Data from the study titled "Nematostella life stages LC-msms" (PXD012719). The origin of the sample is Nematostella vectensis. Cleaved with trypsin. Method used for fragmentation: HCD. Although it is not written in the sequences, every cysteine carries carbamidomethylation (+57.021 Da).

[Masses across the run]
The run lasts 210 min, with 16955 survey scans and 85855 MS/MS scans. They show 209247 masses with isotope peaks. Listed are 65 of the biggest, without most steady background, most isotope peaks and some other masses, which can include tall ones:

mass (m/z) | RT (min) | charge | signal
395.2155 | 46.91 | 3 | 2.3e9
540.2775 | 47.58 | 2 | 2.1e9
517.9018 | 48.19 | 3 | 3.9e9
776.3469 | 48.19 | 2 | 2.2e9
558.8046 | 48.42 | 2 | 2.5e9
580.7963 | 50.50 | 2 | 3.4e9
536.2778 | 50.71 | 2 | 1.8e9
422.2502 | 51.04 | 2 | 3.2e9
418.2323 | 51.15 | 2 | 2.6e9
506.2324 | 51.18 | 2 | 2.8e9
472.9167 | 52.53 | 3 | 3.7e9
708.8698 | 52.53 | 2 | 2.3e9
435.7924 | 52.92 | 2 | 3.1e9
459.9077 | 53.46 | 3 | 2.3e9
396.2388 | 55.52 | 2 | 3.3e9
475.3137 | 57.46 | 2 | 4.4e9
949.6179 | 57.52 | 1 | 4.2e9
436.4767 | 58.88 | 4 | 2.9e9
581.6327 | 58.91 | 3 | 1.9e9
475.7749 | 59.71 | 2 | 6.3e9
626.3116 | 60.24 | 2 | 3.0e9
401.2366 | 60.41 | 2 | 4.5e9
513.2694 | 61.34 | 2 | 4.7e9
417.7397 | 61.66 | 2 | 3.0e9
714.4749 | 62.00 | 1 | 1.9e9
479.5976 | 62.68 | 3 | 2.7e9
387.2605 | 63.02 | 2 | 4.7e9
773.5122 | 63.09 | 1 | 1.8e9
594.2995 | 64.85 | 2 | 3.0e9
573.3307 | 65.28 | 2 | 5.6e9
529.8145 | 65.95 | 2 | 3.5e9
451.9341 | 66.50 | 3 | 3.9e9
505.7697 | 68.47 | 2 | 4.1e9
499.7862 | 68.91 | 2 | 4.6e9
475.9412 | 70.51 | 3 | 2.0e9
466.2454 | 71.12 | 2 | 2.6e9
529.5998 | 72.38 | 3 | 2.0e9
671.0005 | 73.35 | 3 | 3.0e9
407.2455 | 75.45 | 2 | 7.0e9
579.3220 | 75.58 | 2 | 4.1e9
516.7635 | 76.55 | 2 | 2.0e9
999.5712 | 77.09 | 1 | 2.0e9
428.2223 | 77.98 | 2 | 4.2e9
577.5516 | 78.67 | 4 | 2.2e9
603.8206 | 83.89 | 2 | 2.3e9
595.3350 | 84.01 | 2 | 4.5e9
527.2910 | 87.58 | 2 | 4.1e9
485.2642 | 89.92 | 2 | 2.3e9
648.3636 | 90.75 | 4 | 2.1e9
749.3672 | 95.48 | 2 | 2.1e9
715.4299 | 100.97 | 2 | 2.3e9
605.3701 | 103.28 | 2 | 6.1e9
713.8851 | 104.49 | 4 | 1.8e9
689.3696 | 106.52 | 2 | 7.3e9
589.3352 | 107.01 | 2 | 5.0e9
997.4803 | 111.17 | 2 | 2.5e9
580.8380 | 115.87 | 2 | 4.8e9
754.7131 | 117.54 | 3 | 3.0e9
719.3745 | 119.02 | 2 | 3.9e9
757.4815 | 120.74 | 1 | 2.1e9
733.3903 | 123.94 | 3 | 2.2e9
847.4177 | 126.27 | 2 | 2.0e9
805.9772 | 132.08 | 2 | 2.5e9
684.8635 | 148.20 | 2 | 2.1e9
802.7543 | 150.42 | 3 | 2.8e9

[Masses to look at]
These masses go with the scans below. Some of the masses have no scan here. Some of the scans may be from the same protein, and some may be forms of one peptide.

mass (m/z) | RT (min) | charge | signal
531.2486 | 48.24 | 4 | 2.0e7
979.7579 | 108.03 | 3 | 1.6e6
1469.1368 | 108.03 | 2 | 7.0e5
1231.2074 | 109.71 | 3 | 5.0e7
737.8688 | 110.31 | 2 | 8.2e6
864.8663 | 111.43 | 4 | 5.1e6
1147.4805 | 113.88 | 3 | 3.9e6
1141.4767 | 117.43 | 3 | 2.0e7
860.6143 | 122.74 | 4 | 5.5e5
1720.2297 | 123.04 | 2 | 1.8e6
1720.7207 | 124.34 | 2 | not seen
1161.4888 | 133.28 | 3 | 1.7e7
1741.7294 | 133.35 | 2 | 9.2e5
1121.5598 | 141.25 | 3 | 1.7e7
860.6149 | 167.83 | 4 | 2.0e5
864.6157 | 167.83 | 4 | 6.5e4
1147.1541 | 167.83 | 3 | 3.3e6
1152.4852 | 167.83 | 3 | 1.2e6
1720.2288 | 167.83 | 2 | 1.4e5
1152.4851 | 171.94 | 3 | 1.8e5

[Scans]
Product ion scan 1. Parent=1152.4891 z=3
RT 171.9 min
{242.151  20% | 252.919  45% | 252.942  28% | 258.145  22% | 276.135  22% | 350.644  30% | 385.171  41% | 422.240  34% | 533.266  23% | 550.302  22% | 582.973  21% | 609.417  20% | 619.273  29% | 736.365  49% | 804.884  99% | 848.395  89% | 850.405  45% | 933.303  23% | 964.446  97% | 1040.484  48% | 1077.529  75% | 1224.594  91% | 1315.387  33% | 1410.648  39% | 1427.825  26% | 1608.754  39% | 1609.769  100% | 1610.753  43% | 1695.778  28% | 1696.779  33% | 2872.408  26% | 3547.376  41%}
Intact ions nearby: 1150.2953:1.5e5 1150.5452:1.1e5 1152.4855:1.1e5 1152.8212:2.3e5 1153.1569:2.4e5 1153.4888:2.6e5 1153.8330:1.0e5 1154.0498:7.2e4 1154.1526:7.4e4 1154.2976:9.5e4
Annotation: 804.884 -> y14^2 | 964.446 -> y8 | 1224.594 -> y10 | 848.395 -> y15^2 | 1077.529 -> y9 | 736.365 -> y6 | 850.405 -> y7 | 385.171 -> internal-PTGE | 1410.648 -> y12 | 1608.754 -> y14 | 422.240 -> y3 | 1696.779 -> y15 iso1 | 1695.778 -> y15 | 933.303 -> b9-NH3 | 533.266 -> y4-NH3 | 276.135 -> internal-FQ | 258.145 -> y2-NH3 | 550.302 -> y4
Assignment: GLCGDM[Oxidation]NGEQYDEFQSPTGEFLNNADQFQK, probability 0.90
From: Vitellogenin (NEMVEDRAFT_v1g205229, A7S177)

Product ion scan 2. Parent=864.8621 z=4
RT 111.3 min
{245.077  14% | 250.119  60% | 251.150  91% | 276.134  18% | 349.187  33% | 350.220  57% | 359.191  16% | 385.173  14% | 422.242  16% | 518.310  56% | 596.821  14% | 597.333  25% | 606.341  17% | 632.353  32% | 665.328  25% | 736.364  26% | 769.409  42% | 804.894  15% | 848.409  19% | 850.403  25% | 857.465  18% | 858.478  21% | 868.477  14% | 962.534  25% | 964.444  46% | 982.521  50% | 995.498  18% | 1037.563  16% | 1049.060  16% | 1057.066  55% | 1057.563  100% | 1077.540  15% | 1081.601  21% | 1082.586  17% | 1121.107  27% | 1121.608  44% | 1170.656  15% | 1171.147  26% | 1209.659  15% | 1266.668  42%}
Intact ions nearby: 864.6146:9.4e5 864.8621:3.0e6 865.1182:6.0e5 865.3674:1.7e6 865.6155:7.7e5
Against scan 1, this peptide measures about 0.97 Da heavier. Recurring here: that scan's y3, y6, y7, y8, y9, y14^2 and y15^2.
Annotation: 964.444 -> y8 | 736.364 -> y6 | 850.403 -> y7 | 665.328 -> y5 | 848.409 -> y15^2 | 422.242 -> y3 | 1077.540 -> y9 | 804.894 -> y14^2
Assignment: GLCGDM[Oxidation]N[Deamidated]GEQYDEFQSPTGEFLNNADQFQK, probability 0.80
From: Vitellogenin (NEMVEDRAFT_v1g205229, A7S177), if the peptide is right

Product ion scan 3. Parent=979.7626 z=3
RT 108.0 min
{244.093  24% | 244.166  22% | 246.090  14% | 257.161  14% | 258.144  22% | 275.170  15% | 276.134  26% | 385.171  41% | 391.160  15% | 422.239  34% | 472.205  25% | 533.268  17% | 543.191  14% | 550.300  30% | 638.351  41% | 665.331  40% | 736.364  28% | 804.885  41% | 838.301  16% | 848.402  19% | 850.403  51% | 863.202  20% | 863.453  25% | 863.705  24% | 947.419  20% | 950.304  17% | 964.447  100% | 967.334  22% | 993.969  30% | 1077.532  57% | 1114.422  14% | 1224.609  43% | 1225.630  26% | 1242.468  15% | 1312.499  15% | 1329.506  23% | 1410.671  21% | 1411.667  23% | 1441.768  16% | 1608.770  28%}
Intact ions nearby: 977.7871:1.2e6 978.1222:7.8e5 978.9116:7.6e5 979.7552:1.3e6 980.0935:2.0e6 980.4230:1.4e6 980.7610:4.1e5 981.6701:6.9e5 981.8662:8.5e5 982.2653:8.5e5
Compared with scan 1, the neutral mass is about 518.18 Da lighter. The peaks in common include that scan's y7, y8, y9, y10, y12, y14, y14^2 and y15^2.
Annotation: 964.447 -> y8 | 1077.532 -> y9 | 850.403 -> y7 | 1224.609 -> y10 | 804.885 -> y14^2 | 385.171 -> internal-PTGE | 665.331 -> y5 | 422.239 -> y3 | 550.300 -> y4 | 736.364 -> y6 | 1608.770 -> y14 | 276.134 -> internal-FQ | 244.093 -> internal-DQ | 1411.667 -> y12 iso1 | 1329.506 -> b11 | 967.334 -> b8 | 258.144 -> y2-NH3 | 1410.671 -> y12 | 947.419 -> y8-NH3 | 848.402 -> y15^2 | 950.304 -> b8-NH3 | 533.268 -> y4-NH3 | 838.301 -> b7 | 1242.468 -> b10 | 275.170 -> y2 | 391.160 -> internal-DQF | 1312.499 -> b11-NH3 | 1114.422 -> b9 | 257.161 -> y2-H2O | 543.191 -> b5-NH3 | 246.090 -> b2
Assignment: MNGEQYDEFQSPTGEFLNNADQFQK, probability 0.99
From: Vitellogenin (NEMVEDRAFT_v1g205229, A7S177)

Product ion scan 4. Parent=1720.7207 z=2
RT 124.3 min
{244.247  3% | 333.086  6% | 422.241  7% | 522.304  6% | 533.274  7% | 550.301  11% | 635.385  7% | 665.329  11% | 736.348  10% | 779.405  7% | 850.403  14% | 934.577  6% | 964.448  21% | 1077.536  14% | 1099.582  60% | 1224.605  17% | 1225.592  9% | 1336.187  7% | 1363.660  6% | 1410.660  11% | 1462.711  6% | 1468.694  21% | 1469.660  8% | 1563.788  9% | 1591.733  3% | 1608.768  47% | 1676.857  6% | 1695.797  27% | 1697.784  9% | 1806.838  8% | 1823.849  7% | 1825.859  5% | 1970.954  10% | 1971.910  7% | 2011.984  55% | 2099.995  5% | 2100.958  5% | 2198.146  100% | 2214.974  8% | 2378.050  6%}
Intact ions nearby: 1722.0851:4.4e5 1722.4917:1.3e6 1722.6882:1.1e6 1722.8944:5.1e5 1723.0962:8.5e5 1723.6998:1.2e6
Compared with scan 1, the neutral mass is about 15.02 Da lighter. The peaks in common include that scan's y6, y7, y8, y9, y10, y12, y14 and y15.
Annotation: 1608.768 -> y14 | 1695.797 -> y15 | 964.448 -> y8 | 1224.605 -> y10 | 850.403 -> y7 | 1077.536 -> y9 | 665.329 -> y5 | 550.301 -> y4 | 1410.660 -> y12 | 1970.954 -> y17 | 736.348 -> y6 | 1806.838 -> y16-NH3 | 2214.974 -> y19 | 422.241 -> y3 | 533.274 -> y4-NH3 | 1823.849 -> y16 | 333.086 -> internal-CGD | 2378.050 -> y20 | 2099.995 -> y18 | 1591.733 -> y14-NH3
Assignment: GLCGDMN[Deamidated]GEQYDEFQSPTGEFLNNADQFQK, probability 0.75 or GLCGDMNGEQYDEFQSPTGEFLNNADQFQK selected as M+1, probability 0.15 or GLCGDMNGEQ[Deamidated]YDEFQSPTGEFLNNADQFQK, probability 0.05
From: Vitellogenin (NEMVEDRAFT_v1g205229, A7S177)

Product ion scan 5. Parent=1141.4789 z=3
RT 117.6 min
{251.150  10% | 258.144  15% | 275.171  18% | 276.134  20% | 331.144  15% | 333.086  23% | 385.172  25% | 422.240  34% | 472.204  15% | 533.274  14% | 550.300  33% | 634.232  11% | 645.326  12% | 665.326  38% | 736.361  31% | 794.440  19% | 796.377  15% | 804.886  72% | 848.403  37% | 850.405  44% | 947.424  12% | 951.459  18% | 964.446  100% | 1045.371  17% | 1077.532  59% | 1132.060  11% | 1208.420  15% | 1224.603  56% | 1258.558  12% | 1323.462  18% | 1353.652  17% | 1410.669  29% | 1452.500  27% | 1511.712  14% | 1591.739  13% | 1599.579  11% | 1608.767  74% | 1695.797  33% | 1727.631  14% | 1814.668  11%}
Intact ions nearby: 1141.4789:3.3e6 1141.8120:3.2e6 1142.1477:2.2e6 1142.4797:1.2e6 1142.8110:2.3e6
Annotation: 964.446 -> y8 | 1608.767 -> y14 | 804.886 -> y14^2 | 1077.532 -> y9 | 1224.603 -> y10 | 850.405 -> y7 | 665.326 -> y5 | 848.403 -> y15^2 | 422.240 -> y3 | 1695.797 -> y15 | 550.300 -> y4 | 736.361 -> y6 | 1410.669 -> y12 | 1452.500 -> b13 | 385.172 -> internal-PTGE | 333.086 -> internal-CGD | 276.134 -> internal-FQ | 1323.462 -> b12 | 275.171 -> y2 | 1353.652 -> y11 | 1045.371 -> b10 | 258.144 -> y2-NH3 | 331.144 -> b3 | 796.377 -> y14-NH3^2 | 533.274 -> y4-NH3 | 1727.631 -> b15 | 1511.712 -> y13 | 1591.739 -> y14-NH3 | 947.424 -> y8-NH3 | 645.326 -> internal-PTGEFL | 1814.668 -> b16 | 1599.579 -> b14 | 634.232 -> b6
Assignment: GLCGDMN[Ammonia-loss]GEQYDEFQSPTGEFLNNADQFQK, probability 0.50 or GLCGDMNGEQ[Ammonia-loss]YDEFQSPTGEFLNNADQFQK, probability 0.20
The doubt is over which residue is modified.
From: Vitellogenin (NEMVEDRAFT_v1g205229, A7S177), if the peptide is right

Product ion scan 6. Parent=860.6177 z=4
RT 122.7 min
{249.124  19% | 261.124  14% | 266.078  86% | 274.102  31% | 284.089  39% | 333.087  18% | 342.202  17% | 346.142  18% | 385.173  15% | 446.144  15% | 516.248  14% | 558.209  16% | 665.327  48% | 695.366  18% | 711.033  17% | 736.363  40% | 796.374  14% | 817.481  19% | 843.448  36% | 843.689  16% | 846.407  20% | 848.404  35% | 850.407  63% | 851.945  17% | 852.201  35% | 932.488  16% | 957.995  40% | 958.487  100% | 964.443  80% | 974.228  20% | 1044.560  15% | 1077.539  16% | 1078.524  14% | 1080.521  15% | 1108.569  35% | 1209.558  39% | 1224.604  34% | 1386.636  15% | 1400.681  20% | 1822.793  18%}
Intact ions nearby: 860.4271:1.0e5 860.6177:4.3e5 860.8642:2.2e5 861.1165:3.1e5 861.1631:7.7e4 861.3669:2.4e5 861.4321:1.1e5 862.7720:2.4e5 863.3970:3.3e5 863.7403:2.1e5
Against scan 1, the neutral mass is about 16.00 Da lighter. Shared peaks include scan 1's y6, y7, y8, y9, y10 and y15^2.
Annotation: 964.443 -> y8 | 850.407 -> y7 | 665.327 -> y5 | 736.363 -> y6 | 848.404 -> y15^2 | 1224.604 -> y10 | 333.087 -> internal-CGD | 1077.539 -> y9 | 385.173 -> internal-PTGE | 796.374 -> y14-NH3^2
Assignment: GLCGDMNGEQYDEFQSPTGEFLNNADQFQK, probability 0.60
From: Vitellogenin (NEMVEDRAFT_v1g205229, A7S177), if the peptide is right

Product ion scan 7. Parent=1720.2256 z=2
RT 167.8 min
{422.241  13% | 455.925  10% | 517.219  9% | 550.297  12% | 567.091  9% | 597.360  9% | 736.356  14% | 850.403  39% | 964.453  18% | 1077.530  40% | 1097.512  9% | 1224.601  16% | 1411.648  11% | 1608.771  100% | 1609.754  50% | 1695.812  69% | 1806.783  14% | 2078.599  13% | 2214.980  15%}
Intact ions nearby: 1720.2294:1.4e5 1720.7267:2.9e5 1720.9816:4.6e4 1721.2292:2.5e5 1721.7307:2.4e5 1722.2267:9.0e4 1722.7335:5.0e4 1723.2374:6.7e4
Relative to scan 1, this peptide measures about 16.01 Da lighter. Shared peaks include that scan's y4, y6, y7, y8, y9, y10, y14 and y15.
Annotation: 1608.771 -> y14 | 1695.812 -> y15 | 1077.530 -> y9 | 850.403 -> y7 | 964.453 -> y8 | 1224.601 -> y10 | 2214.980 -> y19 | 736.356 -> y6 | 422.241 -> y3 | 550.297 -> y4
Assignment: GLCGDMNGEQYDEFQSPTGEFLNNADQFQK, probability 0.90
From: Vitellogenin (NEMVEDRAFT_v1g205229, A7S177)

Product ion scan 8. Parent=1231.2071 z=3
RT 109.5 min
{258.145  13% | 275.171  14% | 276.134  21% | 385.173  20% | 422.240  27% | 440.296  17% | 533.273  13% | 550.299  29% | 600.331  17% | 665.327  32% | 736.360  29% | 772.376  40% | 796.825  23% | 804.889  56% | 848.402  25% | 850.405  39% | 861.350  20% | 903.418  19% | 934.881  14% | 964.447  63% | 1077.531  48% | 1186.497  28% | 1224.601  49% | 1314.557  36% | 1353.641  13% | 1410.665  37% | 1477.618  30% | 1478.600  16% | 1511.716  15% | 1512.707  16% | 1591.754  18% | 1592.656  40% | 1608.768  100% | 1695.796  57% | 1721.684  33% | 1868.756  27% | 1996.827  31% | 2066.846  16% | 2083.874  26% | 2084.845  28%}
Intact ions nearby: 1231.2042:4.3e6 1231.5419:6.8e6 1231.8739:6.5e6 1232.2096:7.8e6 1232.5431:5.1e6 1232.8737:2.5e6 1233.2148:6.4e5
Compared with scan 7, this peptide measures about 252.16 Da heavier. Shared peaks include that scan's y4, y6, y7, y8, y9, y10, y14 and y15.
Annotation: 1608.768 -> y14 | 964.447 -> y8 | 1695.796 -> y15 | 804.889 -> y14^2 | 1224.601 -> y10 | 1077.531 -> y9 | 1592.656 -> b14 | 772.376 -> b7 | 850.405 -> y7 | 1410.665 -> y12 | 1314.557 -> b12 | 1721.684 -> b15 | 665.327 -> y5 | 1996.827 -> b17 | 1477.618 -> b13 | 736.360 -> y6 | 550.299 -> y4 | 1186.497 -> b11 | 422.240 -> y3 | 1868.756 -> b16 | 848.402 -> y15^2 | 796.825 -> b14^2 | 276.134 -> internal-FQ | 861.350 -> b15^2 | 385.173 -> internal-PTGE | 903.418 -> b8 | 1591.754 -> y14-NH3 | 600.331 -> b5 | 440.296 -> b4 | 1511.716 -> y13 | 934.881 -> b16^2 | 275.171 -> y2 | 1353.641 -> y11 | 533.273 -> y4-NH3 | 258.145 -> y2-NH3
Assignment: LRGLCGDMN[Ammonia-loss]GEQYDEFQSPTGEFLNNADQFQK, probability 0.70
From: Vitellogenin (NEMVEDRAFT_v1g205229, A7S177), if the peptide is right

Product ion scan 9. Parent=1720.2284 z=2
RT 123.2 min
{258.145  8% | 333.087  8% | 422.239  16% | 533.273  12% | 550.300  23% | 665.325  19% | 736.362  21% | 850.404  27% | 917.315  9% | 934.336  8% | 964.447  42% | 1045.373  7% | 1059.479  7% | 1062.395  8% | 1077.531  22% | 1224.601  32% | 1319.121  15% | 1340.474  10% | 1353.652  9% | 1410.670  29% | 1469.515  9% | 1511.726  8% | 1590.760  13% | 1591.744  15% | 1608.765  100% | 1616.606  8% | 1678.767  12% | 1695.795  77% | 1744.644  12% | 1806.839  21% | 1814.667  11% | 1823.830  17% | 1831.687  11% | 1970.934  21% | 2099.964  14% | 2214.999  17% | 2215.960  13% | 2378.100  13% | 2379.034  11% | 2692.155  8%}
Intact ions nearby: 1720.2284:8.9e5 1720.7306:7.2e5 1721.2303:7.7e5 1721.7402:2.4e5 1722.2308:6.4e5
The same precursor as scan 7, but 45 min earlier. The peaks in common include scan 7's y6, y7, y8, y9, y10, y14, y15 and y19.
Annotation: 1608.765 -> y14 | 1695.795 -> y15 | 964.447 -> y8 | 1224.601 -> y10 | 1410.670 -> y12 | 850.404 -> y7 | 550.300 -> y4 | 1077.531 -> y9 | 1806.839 -> y16-NH3 | 1970.934 -> y17 | 736.362 -> y6 | 665.325 -> y5 | 1823.830 -> y16 | 2214.999 -> y19 | 422.239 -> y3 | 1591.744 -> y14-NH3 | 2099.964 -> y18 | 1590.760 -> y14-H2O | 1678.767 -> y15-NH3 | 1744.644 -> b15 | 533.273 -> y4-NH3 | 1814.667 -> b16-NH3 | 1831.687 -> b16 | 1340.474 -> b12 | 917.315 -> b9-NH3 | 1353.652 -> y11 | 1469.515 -> b13 | 333.087 -> internal-CGD | 934.336 -> b9 | 258.145 -> y2-NH3 | 1062.395 -> b10 | 1511.726 -> y13 | 1616.606 -> b14 | 2692.155 -> y23 | 1045.373 -> b10-NH3
Assignment: GLCGDMNGEQYDEFQSPTGEFLNNADQFQK, probability 0.99
From: Vitellogenin (NEMVEDRAFT_v1g205229, A7S177)

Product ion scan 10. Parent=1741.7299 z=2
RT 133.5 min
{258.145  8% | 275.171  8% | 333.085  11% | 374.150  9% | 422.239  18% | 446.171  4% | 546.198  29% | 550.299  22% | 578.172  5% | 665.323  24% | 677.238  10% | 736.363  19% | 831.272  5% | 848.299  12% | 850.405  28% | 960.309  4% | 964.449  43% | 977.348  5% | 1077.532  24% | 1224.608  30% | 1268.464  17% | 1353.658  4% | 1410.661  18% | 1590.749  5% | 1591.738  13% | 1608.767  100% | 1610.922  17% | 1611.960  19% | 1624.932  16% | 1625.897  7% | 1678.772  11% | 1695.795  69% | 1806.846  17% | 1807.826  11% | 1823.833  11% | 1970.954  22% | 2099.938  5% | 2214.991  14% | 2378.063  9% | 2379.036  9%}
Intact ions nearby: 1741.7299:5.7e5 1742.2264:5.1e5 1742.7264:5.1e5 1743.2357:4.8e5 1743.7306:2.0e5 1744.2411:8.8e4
Against scan 9, this peptide measures about 43.00 Da heavier. Recurring here: that scan's y8, y9, y10, y11, y12, y14, y15 and y19. Moved by the same mass: scan 9's b9 to 977.348.
Annotation: 1608.767 -> y14 | 1695.795 -> y15 | 964.449 -> y8 | 1224.608 -> y10 | 546.198 -> b5 | 850.405 -> y7 | 665.323 -> y5 | 1077.532 -> y9 | 550.299 -> y4 | 736.363 -> y6 | 1410.661 -> y12 | 422.239 -> y3 | 1268.464 -> b11 | 1806.846 -> y16-NH3 | 2214.991 -> y19 | 1591.738 -> y14-NH3 | 848.299 -> b8 | 333.085 -> internal-CGD | 1678.772 -> y15-NH3 | 677.238 -> b6 | 374.150 -> b3 | 2378.063 -> y20 | 275.171 -> y2 | 258.145 -> y2-NH3 | 831.272 -> b8-NH3 | 1590.749 -> y14-H2O | 977.348 -> b9 | 446.171 -> internal-LCGD | 1353.658 -> y11 | 960.309 -> b9-NH3
Assignment: [Carbamyl]-GLCGDMNGEQYDEFQSPTGEFLNNADQFQK, probability 0.80
From: Vitellogenin (NEMVEDRAFT_v1g205229, A7S177), if the peptide is right

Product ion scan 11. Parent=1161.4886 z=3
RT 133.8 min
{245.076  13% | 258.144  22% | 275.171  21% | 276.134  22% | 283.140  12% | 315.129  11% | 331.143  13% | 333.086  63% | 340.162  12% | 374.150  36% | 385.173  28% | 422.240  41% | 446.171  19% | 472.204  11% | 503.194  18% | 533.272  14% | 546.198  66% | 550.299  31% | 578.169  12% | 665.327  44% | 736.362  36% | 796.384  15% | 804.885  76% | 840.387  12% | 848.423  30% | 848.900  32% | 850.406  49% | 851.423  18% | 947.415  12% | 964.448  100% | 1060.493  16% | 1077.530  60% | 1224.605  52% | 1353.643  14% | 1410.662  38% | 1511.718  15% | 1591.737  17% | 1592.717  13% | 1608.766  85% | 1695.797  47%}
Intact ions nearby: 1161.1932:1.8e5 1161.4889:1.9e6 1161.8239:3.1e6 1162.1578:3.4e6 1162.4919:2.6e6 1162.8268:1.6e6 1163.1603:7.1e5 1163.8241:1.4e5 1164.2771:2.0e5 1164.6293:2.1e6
Relative to scan 9, this peptide measures about 43.00 Da heavier. Shared peaks include that scan's y8, y9, y10, y11, y12, y13, y14 and y15.
Annotation: 964.448 -> y8 | 1608.766 -> y14 | 804.885 -> y14^2 | 546.198 -> b5 | 333.086 -> internal-CGD | 1077.530 -> y9 | 1224.605 -> y10 | 850.406 -> y7 | 1695.797 -> y15 | 665.327 -> y5 | 422.240 -> y3 | 1410.662 -> y12 | 374.150 -> b3 | 736.362 -> y6 | 550.299 -> y4 | 385.173 -> internal-PTGE | 258.144 -> y2-NH3 | 276.134 -> internal-FQ | 275.171 -> y2 | 446.171 -> internal-LCGD | 1591.737 -> y14-NH3 | 1511.718 -> y13 | 1353.643 -> y11 | 533.272 -> y4-NH3 | 245.076 -> internal-DE | 331.143 -> internal-LCG | 947.415 -> y8-NH3 | 315.129 -> internal-GEQ
Assignment: [Carbamyl]-GLCGDMNGEQYDEFQSPTGEFLNNADQFQK, probability 0.60
From: Vitellogenin (NEMVEDRAFT_v1g205229, A7S177), if the peptide is right

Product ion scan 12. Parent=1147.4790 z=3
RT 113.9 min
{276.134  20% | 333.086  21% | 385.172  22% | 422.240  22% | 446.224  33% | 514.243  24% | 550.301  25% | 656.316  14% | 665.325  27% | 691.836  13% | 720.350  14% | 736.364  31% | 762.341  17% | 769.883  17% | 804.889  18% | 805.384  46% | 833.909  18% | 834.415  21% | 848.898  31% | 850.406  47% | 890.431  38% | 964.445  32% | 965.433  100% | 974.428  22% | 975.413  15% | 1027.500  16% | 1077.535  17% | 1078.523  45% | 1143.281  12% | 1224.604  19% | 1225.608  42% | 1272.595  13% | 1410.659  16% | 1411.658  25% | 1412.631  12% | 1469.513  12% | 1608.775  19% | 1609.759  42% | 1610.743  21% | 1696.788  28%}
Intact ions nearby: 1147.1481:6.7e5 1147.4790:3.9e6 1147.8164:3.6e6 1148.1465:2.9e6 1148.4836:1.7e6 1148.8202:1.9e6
Against scan 9, the neutral mass is about 0.97 Da heavier. The peaks in common include that scan's b13, y3, y4, y5, y6 and y7. Shifted by that mass: that scan's y8 to 965.433, y9 to 1078.523, y12 to 1411.658, y14 to 1609.759, y15 to 1696.788.
Annotation: 965.433 -> y8 | 850.406 -> y7 | 805.384 -> y14^2 | 1078.523 -> y9 | 1609.759 -> y14 | 1225.608 -> y10 | 848.898 -> y15^2 | 736.364 -> y6 | 1696.788 -> y15 | 665.325 -> y5 | 1411.658 -> y12 | 550.301 -> y4 | 385.172 -> internal-PTGE | 422.240 -> y3 | 333.086 -> internal-CGD | 276.134 -> internal-FQ | 1469.513 -> b13
Assignment: GLCGDMNGEQYDEFQSPTGEFLN[Deamidated]NADQFQK, probability 0.85
From: Vitellogenin (NEMVEDRAFT_v1g205229, A7S177)

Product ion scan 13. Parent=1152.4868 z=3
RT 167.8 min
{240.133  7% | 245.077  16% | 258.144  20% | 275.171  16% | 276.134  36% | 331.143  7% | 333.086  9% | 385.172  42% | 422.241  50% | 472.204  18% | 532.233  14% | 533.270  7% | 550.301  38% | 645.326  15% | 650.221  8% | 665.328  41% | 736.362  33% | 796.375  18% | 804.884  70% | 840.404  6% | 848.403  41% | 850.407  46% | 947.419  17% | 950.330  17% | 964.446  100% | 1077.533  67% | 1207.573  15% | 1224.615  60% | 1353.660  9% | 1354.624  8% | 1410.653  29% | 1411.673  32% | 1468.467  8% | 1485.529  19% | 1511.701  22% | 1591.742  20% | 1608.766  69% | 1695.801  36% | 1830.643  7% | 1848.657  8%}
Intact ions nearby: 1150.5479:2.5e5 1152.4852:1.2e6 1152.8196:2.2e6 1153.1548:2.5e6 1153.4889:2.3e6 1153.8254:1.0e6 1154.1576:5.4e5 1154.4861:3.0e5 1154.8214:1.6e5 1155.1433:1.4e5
Same precursor as scan 1, but 4 min earlier. Recurring here: scan 1's y8, y9, y10, y12, y14, y14^2, y15 and y15^2.
Annotation: 964.446 -> y8 | 804.884 -> y14^2 | 1608.766 -> y14 | 1077.533 -> y9 | 1224.615 -> y10 | 422.241 -> y3 | 850.407 -> y7 | 385.172 -> internal-PTGE | 665.328 -> y5 | 848.403 -> y15^2 | 550.301 -> y4 | 1695.801 -> y15 | 276.134 -> internal-FQ | 736.362 -> y6 | 1410.653 -> y12 | 1511.701 -> y13 | 258.144 -> y2-NH3 | 1591.742 -> y14-NH3 | 1485.529 -> b13 | 796.375 -> y14-NH3^2 | 947.419 -> y8-NH3 | 950.330 -> b9 | 275.171 -> y2 | 245.077 -> internal-DE | 645.326 -> internal-PTGEFL | 1207.573 -> y10-NH3 | 1353.660 -> y11 | 333.086 -> internal-CGD | 650.221 -> b6 | 533.270 -> y4-NH3 | 331.143 -> b3 | 1830.643 -> b16-NH3
Assignment: GLCGDM[Oxidation]NGEQYDEFQSPTGEFLNNADQFQK, probability 0.99
From: Vitellogenin (NEMVEDRAFT_v1g205229, A7S177)

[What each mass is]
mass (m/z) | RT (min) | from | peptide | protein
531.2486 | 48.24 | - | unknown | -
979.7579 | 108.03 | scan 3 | MNGEQYDEFQSPTGEFLNNADQFQK | Vitellogenin (A7S177)
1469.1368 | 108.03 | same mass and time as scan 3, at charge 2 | MNGEQYDEFQSPTGEFLNNADQFQK | Vitellogenin (A7S177)
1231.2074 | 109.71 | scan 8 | LRGLCGDMN[Ammonia-loss]GEQYDEFQSPTGEFLNNADQFQK (uncertain) | Vitellogenin (A7S177), if the peptide is right
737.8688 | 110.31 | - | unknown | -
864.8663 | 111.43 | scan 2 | GLCGDM[Oxidation]N[Deamidated]GEQYDEFQSPTGEFLNNADQFQK (uncertain) | Vitellogenin (A7S177), if the peptide is right
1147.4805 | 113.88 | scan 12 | GLCGDMNGEQYDEFQSPTGEFLN[Deamidated]NADQFQK | Vitellogenin (A7S177)
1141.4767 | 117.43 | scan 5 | GLCGDMN[Ammonia-loss]GEQYDEFQSPTGEFLNNADQFQK (only a guess) | Vitellogenin (A7S177), if the peptide is right
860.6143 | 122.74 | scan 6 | GLCGDMNGEQYDEFQSPTGEFLNNADQFQK (uncertain) | Vitellogenin (A7S177), if the peptide is right
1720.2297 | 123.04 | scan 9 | GLCGDMNGEQYDEFQSPTGEFLNNADQFQK | Vitellogenin (A7S177)
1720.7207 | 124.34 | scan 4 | GLCGDMN[Deamidated]GEQYDEFQSPTGEFLNNADQFQK (modification uncertain) | Vitellogenin (A7S177)
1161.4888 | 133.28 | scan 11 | [Carbamyl]-GLCGDMNGEQYDEFQSPTGEFLNNADQFQK (uncertain) | Vitellogenin (A7S177), if the peptide is right
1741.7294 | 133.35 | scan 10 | [Carbamyl]-GLCGDMNGEQYDEFQSPTGEFLNNADQFQK (uncertain) | Vitellogenin (A7S177), if the peptide is right
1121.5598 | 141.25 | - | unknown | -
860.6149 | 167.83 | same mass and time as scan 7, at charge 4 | GLCGDMNGEQYDEFQSPTGEFLNNADQFQK | Vitellogenin (A7S177)
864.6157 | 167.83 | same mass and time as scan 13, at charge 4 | GLCGDM[Oxidation]NGEQYDEFQSPTGEFLNNADQFQK | Vitellogenin (A7S177)
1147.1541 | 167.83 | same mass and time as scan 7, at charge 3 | GLCGDMNGEQYDEFQSPTGEFLNNADQFQK | Vitellogenin (A7S177)
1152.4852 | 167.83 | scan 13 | GLCGDM[Oxidation]NGEQYDEFQSPTGEFLNNADQFQK | Vitellogenin (A7S177)
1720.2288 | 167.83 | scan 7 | GLCGDMNGEQYDEFQSPTGEFLNNADQFQK | Vitellogenin (A7S177)
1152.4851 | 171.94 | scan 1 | GLCGDM[Oxidation]NGEQYDEFQSPTGEFLNNADQFQK | Vitellogenin (A7S177)

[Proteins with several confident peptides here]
- Scans 1, 3, 4, 7, 9, 12 and 13: 2 peptides of Vitellogenin (NEMVEDRAFT_v1g205229, A7S177). These scans cover residues 1453-1482 of its 1488 residues. Scans 2, 5, 6, 8, 10 and 11 may belong here too.